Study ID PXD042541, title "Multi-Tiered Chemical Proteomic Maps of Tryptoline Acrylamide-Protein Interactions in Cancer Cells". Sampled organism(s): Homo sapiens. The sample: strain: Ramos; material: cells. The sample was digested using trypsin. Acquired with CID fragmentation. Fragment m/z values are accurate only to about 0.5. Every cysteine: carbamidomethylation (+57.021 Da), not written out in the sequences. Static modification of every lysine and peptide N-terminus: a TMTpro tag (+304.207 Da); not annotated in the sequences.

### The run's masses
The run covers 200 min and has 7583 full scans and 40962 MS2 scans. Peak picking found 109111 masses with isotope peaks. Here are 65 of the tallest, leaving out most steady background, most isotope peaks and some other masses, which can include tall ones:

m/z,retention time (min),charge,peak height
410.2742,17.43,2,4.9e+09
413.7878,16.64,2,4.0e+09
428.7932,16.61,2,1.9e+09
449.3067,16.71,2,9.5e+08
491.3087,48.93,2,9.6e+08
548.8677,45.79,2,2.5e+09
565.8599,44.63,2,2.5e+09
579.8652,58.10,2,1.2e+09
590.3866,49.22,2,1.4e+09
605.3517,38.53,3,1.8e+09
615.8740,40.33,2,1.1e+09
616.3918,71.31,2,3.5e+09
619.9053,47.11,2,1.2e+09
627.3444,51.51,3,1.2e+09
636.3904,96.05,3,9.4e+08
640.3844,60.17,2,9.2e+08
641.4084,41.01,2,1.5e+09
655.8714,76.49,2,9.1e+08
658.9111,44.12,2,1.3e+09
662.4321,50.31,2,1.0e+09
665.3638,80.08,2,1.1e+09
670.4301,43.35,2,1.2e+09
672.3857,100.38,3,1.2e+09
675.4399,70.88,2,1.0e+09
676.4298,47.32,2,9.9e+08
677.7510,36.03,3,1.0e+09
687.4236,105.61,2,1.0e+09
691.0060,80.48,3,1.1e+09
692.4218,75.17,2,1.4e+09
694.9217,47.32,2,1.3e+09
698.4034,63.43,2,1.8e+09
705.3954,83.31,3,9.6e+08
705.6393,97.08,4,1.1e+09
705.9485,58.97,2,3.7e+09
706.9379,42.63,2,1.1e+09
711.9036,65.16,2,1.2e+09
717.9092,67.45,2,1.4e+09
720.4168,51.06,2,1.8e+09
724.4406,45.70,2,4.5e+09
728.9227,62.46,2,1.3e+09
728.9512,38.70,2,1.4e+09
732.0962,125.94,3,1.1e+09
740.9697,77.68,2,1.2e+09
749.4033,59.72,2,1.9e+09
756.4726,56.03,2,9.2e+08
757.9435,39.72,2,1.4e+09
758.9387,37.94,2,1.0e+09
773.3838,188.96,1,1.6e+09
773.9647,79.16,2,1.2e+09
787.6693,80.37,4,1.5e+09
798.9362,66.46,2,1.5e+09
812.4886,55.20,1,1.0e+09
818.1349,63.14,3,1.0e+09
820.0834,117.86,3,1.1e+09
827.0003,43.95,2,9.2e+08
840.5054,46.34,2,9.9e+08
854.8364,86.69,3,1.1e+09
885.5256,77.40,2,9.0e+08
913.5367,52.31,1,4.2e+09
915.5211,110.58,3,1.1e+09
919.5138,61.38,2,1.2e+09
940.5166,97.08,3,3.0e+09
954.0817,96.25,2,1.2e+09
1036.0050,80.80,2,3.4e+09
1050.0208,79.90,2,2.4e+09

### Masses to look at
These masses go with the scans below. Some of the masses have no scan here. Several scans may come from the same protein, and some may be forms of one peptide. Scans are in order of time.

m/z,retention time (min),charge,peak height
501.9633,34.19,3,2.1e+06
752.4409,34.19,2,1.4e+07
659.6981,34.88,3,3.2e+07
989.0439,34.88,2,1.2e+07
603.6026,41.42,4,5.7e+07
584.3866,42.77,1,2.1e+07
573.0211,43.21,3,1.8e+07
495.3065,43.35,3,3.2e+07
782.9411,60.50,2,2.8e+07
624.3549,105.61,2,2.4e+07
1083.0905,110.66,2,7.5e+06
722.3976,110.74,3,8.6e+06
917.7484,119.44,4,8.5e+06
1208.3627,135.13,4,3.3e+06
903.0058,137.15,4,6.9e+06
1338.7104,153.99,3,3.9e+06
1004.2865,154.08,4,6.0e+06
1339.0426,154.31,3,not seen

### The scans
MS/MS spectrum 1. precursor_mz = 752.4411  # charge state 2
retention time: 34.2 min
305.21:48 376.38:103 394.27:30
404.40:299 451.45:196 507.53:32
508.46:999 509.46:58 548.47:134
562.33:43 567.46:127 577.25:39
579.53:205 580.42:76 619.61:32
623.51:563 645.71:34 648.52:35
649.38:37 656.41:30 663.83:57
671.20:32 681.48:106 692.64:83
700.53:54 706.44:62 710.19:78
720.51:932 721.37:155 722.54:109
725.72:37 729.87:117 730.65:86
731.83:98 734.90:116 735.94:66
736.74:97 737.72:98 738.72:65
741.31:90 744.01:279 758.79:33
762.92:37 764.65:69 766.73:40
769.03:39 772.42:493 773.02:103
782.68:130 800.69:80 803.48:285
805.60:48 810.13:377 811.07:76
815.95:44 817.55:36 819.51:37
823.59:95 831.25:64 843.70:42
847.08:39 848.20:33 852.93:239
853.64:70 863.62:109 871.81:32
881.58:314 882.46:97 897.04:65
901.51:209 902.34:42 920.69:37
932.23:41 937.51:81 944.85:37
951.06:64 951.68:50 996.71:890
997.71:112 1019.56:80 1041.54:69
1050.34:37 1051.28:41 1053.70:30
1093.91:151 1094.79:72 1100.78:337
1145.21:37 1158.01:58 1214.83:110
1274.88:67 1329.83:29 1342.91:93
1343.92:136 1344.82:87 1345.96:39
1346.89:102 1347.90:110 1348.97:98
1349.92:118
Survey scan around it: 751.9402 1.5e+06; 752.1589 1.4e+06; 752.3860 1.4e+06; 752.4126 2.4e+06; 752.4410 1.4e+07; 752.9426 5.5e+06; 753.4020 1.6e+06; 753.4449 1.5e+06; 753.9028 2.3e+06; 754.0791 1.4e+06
Call: VYNTVN[Deamidated]GK (very strong, 99%)
Peak assignments:
ion	m/z
y2	508.46
b6	996.71
y3	623.51
y7	1100.78
b5	881.58
b1	404.40
y1	451.45
b4	782.68
b2	567.46
b6 iso1	997.71
b5-H2O	863.62
y4	722.54
b3	681.48
a1	376.38
b5 iso1	882.46
y5	823.59
y6	937.51
a5	853.64
y2 iso1	509.46
y5-H2O	805.60
y6-NH3	920.69
b7	1053.70

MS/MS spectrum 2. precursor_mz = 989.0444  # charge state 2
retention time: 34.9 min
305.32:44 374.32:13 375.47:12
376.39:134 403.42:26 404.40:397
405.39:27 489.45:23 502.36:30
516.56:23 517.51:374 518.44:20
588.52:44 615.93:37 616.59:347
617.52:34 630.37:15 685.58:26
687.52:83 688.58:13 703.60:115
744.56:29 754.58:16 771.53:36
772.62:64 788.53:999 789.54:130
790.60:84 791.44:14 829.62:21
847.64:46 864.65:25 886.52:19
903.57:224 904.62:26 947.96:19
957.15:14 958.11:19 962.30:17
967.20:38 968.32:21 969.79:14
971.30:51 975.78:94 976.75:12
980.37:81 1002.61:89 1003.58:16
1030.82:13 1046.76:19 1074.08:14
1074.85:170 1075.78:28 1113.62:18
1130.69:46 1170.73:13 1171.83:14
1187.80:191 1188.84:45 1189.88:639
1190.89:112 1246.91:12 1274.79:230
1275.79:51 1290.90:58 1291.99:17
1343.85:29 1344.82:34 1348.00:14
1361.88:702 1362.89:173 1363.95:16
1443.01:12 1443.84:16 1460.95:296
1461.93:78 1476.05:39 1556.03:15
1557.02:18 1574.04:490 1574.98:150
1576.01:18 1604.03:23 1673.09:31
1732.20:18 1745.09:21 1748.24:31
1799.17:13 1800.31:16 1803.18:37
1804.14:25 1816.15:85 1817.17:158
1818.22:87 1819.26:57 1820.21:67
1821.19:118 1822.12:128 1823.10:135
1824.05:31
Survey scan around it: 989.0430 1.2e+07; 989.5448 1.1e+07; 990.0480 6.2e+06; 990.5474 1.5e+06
Call: VLVSSGQVDTGQQQAR (very strong, 99%)
Peak assignments:
ion	m/z
y7	788.53
y13	1361.88
b9	1189.88
y15	1574.04
b1	404.40
b2	517.51
b3	616.59
y14	1460.95
y12	1274.79
y8	903.57
y11	1187.80
y13 iso1	1362.89
b8	1074.85
y15 iso1	1574.98
a1	376.39
y7 iso1	789.54
b4	703.60
b9 iso1	1190.89
b7	975.78
y9	1002.61
y6	687.52
parent-H2O++	980.37
y14 iso1	1461.93
b5-H2O	772.62
b10	1290.90
y12 iso1	1275.79
y10	1130.69
b6	847.64
y11 iso1	1188.84
a3	588.52
b12	1476.05
b15	1803.18
y7-NH3	771.53
b3 iso1	617.52
y13-NH3	1344.82
y4	502.36
y13-H2O	1343.85
b8 iso1	1075.78
b1 iso1	405.39
b4-H2O	685.58
y8 iso1	904.62
b15 iso1	1804.14
a2	489.45
b13	1604.03
b6-H2O	829.62
b2 iso1	518.44
b10 iso1	1291.99
y9 iso1	1003.58
b9-H2O	1171.83
y6 iso1	688.58
b7 iso1	976.75

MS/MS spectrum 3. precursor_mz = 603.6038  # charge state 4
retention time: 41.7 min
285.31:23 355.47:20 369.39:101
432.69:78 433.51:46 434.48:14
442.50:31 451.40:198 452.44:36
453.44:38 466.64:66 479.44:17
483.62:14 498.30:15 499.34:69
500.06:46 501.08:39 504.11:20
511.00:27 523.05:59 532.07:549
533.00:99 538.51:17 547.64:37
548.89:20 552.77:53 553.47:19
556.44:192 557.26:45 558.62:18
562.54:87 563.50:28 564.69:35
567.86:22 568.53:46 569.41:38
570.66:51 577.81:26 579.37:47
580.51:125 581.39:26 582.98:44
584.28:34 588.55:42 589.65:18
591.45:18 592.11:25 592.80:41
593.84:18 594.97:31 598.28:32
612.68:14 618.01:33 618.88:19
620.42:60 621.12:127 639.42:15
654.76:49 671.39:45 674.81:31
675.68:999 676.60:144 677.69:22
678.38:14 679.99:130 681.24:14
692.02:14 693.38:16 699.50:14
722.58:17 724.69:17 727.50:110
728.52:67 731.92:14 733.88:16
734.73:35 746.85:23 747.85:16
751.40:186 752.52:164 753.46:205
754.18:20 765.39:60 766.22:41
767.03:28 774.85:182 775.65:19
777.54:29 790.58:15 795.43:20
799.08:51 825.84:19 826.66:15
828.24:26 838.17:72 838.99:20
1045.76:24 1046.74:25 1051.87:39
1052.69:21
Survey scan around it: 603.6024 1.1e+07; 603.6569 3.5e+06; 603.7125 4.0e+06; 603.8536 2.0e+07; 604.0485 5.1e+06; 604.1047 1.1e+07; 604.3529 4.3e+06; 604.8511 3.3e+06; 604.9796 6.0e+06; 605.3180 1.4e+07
Call: KPATEVDPTHFEK (very strong, 99%)
Peak assignments:
ion	m/z
b7++	675.68
y6++	532.07
y1	451.40
b9++	774.85
y2	580.51
y3	727.50
b1++	369.39
b10+++ or y2-H2O	562.54
y12++	838.17
y3 iso1	728.52
y1 iso1	452.44
y2 iso1	581.39

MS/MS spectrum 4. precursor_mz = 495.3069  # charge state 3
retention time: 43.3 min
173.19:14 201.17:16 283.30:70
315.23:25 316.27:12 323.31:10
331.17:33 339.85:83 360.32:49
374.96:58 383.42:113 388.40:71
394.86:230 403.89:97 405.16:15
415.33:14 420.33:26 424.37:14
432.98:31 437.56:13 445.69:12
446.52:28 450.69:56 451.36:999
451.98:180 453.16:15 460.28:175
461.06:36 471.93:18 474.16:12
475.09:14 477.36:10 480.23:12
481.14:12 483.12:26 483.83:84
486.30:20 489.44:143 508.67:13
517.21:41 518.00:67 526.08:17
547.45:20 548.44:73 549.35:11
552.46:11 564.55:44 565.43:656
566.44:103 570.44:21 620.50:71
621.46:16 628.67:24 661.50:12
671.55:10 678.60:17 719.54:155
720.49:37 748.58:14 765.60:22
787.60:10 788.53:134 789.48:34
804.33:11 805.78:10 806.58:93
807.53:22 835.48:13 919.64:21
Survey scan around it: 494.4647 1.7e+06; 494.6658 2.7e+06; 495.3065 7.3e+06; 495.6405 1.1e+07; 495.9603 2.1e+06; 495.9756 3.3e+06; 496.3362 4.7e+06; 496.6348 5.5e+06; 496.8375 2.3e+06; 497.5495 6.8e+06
Call: ESVVSINK (very strong, 99%)
Peak assignments:
ion	m/z
y1	451.36
y2	565.43
b5-H2O++	394.86
b6++	460.28
b4	719.54
parent-H2O+++	489.44
b5-H2O	788.53
y4++	383.42
y2 iso1	566.44
b5++	403.89
b5	806.58
y3++	339.85
y2-NH3	548.44
b3	620.50
y2++	283.30
b4++	360.32
b4 iso1	720.49
b5-H2O iso1	789.48
y5++	432.98
b5 iso1	807.53
y4	765.60
b6	919.64
b3 iso1	621.46
y2-NH3 iso1	549.35

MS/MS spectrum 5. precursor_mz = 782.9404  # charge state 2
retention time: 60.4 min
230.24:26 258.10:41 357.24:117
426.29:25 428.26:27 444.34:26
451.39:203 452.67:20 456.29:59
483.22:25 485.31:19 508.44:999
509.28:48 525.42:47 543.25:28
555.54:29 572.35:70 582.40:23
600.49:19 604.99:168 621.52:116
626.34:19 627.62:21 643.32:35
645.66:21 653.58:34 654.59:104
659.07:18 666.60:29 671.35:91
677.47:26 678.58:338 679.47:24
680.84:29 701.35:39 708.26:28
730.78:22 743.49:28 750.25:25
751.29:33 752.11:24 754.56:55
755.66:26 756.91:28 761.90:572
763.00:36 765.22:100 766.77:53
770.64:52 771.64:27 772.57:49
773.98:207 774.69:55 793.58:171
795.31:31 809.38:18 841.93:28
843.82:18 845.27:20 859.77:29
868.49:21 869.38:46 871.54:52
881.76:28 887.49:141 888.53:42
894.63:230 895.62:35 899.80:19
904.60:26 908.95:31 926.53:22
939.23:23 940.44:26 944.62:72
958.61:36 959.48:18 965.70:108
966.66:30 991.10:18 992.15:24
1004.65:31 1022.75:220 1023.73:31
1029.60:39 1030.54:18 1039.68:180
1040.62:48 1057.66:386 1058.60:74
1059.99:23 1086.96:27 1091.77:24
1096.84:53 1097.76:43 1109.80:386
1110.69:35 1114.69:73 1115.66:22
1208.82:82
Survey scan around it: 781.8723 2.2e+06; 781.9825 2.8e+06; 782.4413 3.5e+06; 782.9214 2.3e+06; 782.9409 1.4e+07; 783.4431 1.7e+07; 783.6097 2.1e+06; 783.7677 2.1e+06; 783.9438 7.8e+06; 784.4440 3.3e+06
Call: M[Oxidation]GSAGFSVGK (moderate, 75%)
Peak assignments:
ion	m/z
y2	508.44
b8	1057.66
parent-H2O++	773.98
y1	451.39
b8-H2O or y8-NH3	1039.68
b8 iso1	1058.60
b9	1114.69
b6	871.54
b7	958.61
y4-NH3	677.47
b9 iso1	1115.66
b7 iso1	959.48

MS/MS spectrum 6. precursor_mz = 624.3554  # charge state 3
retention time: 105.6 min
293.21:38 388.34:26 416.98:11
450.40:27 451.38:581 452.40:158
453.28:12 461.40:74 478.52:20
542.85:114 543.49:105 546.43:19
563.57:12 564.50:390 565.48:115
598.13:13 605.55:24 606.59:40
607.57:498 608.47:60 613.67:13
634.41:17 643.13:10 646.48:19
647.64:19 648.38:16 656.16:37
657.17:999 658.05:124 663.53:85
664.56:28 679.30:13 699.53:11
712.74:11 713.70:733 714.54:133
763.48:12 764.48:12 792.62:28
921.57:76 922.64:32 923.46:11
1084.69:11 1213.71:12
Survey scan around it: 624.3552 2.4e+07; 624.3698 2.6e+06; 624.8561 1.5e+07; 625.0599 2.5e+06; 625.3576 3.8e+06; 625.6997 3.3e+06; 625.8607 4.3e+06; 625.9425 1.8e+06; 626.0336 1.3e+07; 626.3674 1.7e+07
Call: none found

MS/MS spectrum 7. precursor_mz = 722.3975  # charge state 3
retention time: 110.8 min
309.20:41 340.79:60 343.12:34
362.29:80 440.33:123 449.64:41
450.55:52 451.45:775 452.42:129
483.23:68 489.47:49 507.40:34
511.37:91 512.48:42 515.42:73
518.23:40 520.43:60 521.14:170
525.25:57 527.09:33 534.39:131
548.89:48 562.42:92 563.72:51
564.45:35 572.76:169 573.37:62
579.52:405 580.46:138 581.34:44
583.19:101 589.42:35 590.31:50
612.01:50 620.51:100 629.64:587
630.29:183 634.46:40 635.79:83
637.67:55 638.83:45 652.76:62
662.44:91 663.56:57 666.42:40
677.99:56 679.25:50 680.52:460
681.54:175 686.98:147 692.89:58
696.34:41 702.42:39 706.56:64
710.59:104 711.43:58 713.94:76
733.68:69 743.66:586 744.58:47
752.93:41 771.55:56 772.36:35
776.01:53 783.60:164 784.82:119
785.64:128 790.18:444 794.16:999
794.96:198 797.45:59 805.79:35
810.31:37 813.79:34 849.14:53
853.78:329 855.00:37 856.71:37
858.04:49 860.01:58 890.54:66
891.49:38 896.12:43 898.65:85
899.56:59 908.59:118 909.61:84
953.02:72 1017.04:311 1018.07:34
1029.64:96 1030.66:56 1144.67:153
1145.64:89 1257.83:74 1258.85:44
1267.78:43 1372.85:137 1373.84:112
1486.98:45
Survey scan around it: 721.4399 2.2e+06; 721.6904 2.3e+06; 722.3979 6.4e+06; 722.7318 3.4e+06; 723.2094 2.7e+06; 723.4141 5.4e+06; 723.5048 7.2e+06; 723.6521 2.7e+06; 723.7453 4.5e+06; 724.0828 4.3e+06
Call: TTLYDMDIDITQK (very strong, 99%)
Peak assignments:
ion	m/z
b11++	794.16
y1	451.45
b8++	629.64
b10++	743.66
y3	680.52
y2	579.52
y3 iso1	681.54
b7++	572.76
b4	783.60
b7	1144.67
b9++	686.98
y2 iso1	580.46
b9	1372.85
y1 iso1	452.42
y5	908.59
b9 iso1	1373.84
b3	620.51
b6	1029.64
y2-NH3	562.42
y3-H2O	662.44
y6++	511.37
b7 iso1	1145.64
b5	898.65
y5 iso1	909.61
b8	1257.83
b6++	515.42
y3++	340.79
b5 iso1	899.56
b6 iso1	1030.66
b12++	858.04
b2-H2O	489.47
b8 iso1	1258.85
y8	1267.78
y8++	634.46
b2	507.40

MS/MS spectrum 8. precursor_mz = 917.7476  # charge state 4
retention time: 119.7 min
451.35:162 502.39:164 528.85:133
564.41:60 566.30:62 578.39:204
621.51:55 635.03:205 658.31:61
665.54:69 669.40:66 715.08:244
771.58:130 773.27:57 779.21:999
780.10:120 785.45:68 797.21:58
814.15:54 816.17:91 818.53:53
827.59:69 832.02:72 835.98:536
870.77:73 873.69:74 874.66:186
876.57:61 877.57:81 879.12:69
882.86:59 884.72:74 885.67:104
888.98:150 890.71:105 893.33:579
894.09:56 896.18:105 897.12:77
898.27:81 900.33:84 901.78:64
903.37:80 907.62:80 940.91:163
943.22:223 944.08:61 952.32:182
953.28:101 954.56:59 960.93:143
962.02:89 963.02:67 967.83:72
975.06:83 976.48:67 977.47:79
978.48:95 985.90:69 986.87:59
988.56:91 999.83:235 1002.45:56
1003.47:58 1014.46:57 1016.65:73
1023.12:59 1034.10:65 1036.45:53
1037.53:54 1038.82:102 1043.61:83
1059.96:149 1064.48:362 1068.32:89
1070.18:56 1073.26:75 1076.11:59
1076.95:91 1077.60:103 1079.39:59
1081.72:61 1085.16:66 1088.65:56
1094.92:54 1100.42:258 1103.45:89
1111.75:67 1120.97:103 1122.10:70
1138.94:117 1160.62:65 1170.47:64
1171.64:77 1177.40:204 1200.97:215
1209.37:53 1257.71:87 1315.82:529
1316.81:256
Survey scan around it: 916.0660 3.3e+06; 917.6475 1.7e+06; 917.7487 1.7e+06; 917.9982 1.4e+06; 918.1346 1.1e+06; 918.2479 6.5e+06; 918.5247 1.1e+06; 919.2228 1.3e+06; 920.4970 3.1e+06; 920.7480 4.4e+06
Call: VEAHDAEVLCLEYSKPETGLTLLASASR (strong, 90%)
Peak assignments:
ion	m/z
b12++	835.98
y13	1315.82
y17++	1064.48
y13 iso1	1316.81
b10++	715.08
y16++	999.83
y19++	1200.97
b9++	635.03
b15++	1177.40
b8++	578.39
y14++	874.66
b14++	960.93
b7++	528.85
b11++	771.58
y18++	1120.97
y10	988.56
y8	818.53

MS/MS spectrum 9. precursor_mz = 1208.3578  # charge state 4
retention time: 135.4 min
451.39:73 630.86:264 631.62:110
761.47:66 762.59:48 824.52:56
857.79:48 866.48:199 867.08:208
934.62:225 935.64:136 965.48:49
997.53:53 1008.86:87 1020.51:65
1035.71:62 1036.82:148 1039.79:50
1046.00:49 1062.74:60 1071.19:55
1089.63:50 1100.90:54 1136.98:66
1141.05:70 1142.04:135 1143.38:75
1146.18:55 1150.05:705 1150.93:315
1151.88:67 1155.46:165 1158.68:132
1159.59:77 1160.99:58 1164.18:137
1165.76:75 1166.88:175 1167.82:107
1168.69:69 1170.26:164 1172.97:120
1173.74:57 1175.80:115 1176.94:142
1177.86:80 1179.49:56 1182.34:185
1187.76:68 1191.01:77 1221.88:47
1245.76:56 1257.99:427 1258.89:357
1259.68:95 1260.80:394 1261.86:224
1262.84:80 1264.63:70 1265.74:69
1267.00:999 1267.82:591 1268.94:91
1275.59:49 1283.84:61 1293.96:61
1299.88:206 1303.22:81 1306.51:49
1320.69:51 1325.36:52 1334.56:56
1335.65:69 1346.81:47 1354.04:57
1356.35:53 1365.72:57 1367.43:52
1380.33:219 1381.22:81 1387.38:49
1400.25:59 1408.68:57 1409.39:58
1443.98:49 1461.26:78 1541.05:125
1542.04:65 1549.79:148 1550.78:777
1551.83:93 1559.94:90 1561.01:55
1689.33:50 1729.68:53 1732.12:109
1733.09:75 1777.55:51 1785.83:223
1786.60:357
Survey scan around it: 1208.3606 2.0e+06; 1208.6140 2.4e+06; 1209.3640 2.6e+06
Call: unidentified

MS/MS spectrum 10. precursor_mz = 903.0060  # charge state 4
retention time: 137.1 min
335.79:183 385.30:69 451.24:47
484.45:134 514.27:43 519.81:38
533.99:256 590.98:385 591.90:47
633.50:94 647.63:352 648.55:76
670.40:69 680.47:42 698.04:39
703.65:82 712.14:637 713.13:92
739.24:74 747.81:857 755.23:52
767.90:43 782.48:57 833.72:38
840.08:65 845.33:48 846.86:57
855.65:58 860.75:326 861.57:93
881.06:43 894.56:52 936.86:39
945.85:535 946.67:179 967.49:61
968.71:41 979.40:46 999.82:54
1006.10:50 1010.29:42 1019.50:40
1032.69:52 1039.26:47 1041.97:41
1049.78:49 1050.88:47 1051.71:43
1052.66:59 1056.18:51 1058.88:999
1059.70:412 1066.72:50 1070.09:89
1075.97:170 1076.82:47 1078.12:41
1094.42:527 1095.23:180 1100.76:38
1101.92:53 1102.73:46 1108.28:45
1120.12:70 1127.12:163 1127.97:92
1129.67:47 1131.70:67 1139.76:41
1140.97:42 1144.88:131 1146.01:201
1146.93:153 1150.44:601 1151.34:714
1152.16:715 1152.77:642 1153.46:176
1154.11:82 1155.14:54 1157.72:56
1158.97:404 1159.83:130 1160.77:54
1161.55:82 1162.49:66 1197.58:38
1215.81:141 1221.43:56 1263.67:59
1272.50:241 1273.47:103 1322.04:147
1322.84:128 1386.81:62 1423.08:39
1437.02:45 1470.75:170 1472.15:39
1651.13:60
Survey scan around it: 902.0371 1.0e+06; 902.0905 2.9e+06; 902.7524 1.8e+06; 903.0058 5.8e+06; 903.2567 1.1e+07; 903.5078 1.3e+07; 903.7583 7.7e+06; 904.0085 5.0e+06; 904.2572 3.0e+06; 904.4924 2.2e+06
Call: KTEVNLEAPEPGVEVIFYLSDREPLR (very strong, 99%)
Peak assignments:
ion	m/z
y18++	1058.88
b8++	747.81
a5	1152.77
b7++	712.14
y16++	945.85
y19++	1094.42
y20++	1158.97
b5++	590.98
b6++	647.63
b10++	860.75
b4++	533.99
y22++	1272.50
b25+++	1146.01
y5++	335.79
b23+++	1075.97
b21++	1470.75
y23++	1322.04
b3++	484.45
y5	670.40
y3	385.30
b16++	1157.72
b4	1066.72
y25++	1437.02
y4	514.27
y17++	1010.29

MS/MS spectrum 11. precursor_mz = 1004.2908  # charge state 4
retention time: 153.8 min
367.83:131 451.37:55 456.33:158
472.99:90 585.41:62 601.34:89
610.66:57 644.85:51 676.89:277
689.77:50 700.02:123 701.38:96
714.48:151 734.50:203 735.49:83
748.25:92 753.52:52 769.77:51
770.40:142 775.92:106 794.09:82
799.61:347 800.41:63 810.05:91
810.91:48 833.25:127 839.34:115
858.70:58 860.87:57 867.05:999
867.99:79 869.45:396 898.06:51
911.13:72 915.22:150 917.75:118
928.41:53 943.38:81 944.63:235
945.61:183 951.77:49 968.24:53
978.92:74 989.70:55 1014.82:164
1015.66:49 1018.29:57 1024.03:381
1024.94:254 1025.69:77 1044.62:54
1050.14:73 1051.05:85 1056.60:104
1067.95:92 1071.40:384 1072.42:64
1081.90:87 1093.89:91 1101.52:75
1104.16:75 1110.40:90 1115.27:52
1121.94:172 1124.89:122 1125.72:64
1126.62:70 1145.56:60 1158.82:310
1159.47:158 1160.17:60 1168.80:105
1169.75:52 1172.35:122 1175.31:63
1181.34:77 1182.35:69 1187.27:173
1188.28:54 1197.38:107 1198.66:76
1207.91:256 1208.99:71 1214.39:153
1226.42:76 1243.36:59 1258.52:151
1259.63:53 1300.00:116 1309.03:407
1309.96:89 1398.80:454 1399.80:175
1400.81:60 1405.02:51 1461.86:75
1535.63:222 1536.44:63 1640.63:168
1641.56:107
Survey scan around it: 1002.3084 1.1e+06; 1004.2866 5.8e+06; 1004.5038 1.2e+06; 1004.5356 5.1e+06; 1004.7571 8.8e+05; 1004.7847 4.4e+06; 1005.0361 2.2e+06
Call: RPSSVGELASLGQELQAITTATTPSLDSEGQEPALR (strong, 90%)
Peak assignments:
ion	m/z
y13	1398.80
b23++	1309.03
b18++	1071.40
b21++	1207.91
y13 iso1	1399.80
b19++	1121.94
b17++	1014.82
y4	456.33
y11 or y23++	1214.39
b4-H2O	714.48
b22++	1258.52
b15++	915.22
y7	770.40
y13++	700.02
b20++	1172.35
b23-H2O++	1300.00
b11++	701.38
y21++	1093.89
b9++	601.34
b13++	794.09
y10	1101.52
y5	585.41
b14++	858.70
b10++	644.85

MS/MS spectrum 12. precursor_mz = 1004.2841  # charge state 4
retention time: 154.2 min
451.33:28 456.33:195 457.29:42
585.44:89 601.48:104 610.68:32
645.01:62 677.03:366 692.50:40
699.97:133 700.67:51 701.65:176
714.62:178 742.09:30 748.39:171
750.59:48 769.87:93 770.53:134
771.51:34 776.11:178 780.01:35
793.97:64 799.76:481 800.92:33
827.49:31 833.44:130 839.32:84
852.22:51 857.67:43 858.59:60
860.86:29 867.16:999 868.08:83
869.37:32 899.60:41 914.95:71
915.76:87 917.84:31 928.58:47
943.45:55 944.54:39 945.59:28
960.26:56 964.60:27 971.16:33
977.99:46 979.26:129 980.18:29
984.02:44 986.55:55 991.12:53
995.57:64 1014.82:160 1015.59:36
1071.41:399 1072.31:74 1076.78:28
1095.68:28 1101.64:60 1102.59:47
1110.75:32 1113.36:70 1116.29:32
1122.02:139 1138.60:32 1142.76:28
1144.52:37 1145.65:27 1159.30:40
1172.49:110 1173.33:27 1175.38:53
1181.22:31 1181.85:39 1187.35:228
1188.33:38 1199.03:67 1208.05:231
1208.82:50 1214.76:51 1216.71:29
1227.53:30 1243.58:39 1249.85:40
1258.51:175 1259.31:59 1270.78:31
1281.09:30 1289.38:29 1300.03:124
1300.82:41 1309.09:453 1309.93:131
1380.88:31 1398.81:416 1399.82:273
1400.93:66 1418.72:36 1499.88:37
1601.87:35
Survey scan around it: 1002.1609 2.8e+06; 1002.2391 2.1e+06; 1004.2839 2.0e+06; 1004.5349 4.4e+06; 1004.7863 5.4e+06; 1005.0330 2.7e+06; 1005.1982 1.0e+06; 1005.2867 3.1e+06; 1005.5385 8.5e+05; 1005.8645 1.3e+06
Same precursor as scan 11 and at about the same time. Recurring here: that scan's b22++, b23++, y4, y5, y7, y10, y13 and y13++.
Call: RPSSVGELASLGQELQAITTATTPSLDSEGQEPALR (very strong, 99%)
Peak assignments:
ion	m/z
b23++	1309.09
y13	1398.81
b18++	1071.41
y13 iso1	1399.82
b21++	1208.05
y4	456.33
b4-H2O	714.62
b11++	701.65
b22++	1258.51
b17++	1014.82
b19++	1122.02
y7	770.53
y13++	699.97
b16++	979.26
b23-H2O++	1300.03
b20++	1172.49
b9++	601.48
y5	585.44
y10	1101.64
y9	986.55
y10 iso1	1102.59
y4 iso1	457.29
y8	899.60
y14	1499.88
y7 iso1	771.51

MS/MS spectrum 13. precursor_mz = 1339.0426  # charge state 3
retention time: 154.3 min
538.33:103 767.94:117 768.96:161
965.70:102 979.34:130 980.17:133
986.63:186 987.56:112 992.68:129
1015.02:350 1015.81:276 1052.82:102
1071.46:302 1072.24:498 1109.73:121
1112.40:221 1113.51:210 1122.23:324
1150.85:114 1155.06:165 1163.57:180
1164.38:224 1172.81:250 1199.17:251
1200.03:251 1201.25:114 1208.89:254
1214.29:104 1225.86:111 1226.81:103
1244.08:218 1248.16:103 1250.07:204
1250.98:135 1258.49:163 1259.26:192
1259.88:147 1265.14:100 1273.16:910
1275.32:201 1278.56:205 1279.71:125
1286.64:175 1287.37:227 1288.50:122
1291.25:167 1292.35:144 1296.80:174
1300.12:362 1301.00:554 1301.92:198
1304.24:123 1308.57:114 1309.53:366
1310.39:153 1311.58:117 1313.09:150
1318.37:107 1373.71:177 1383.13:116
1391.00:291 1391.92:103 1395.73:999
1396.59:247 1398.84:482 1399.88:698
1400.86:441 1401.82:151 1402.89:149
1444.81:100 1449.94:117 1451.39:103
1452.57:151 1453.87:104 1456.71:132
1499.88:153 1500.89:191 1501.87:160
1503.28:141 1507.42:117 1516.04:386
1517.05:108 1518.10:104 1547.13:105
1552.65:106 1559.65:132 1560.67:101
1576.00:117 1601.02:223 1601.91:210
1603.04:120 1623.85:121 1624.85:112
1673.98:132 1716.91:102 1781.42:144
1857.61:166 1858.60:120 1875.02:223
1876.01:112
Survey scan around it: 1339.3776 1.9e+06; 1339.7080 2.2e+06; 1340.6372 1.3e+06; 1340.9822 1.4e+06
Call: RPSSVGELASLGQ[Deamidated]ELQAITTATTPSLDSEGQEPALR (very weak, 25%); or RPSSVGELASLGQELQ[Deamidated]AITTATTPSLDSEGQEPALR (very weak, 20%); or R[Deamidated]PSSVGELASLGQELQAITTATTPSLDSEGQEPALR (very weak, 15%)
Peak assignments for the first candidate:
ion	m/z
y13	1398.84
b23++	1309.53
b23-H2O++	1300.12
b17++	1015.02
b19++	1122.23
b18++	1071.46
b20++	1172.81
y9	986.63
y14 or y29++	1499.88
y9 iso1	987.56
b14	1716.91

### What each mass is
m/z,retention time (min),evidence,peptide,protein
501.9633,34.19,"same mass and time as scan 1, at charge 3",VYNTVN[Deamidated]GK,WDR62
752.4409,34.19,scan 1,VYNTVN[Deamidated]GK,WDR62
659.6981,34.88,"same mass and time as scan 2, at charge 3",VLVSSGQVDTGQQQAR,WDR62
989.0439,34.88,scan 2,VLVSSGQVDTGQQQAR,WDR62
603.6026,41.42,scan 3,KPATEVDPTHFEK,JAK1
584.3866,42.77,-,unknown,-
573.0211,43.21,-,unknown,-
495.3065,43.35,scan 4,ESVVSINK,JAK1
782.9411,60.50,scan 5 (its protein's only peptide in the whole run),M[Oxidation]GSAGFSVGK (uncertain),"B4GALNT2, if the peptide is right (rests on one peptide)"
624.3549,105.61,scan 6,unknown,-
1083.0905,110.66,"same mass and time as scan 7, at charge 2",TTLYDMDIDITQK,WDR62
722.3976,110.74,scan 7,TTLYDMDIDITQK,WDR62
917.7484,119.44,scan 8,VEAHDAEVLCLEYSKPETGLTLLASASR,WDR62
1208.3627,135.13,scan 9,unknown,-
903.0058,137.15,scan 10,KTEVNLEAPEPGVEVIFYLSDREPLR,JAK1
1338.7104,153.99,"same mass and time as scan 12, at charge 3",RPSSVGELASLGQELQAITTATTPSLDSEGQEPALR,WDR62
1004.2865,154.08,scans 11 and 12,RPSSVGELASLGQELQAITTATTPSLDSEGQEPALR,WDR62
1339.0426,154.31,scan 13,RPSSVGELASLGQ[Deamidated]ELQAITTATTPSLDSEGQEPALR (only a guess),"WDR62, if the peptide is right"

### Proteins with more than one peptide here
- Scans 1, 2, 7, 8, 11 and 12: 5 peptides of WD repeat-containing protein 62 (WDR62, O43379). These scans cover residues 530-557, 629-641, 654-661, 1246-1281 and 1432-1447 of its 1518 residues. Scan 13 may belong here too.
- Scans 3, 4 and 10: 3 peptides of Tyrosine-protein kinase JAK1 (JAK1, P23458). These scans cover residues 24-49, 379-386 and 860-872 of its 1154 residues.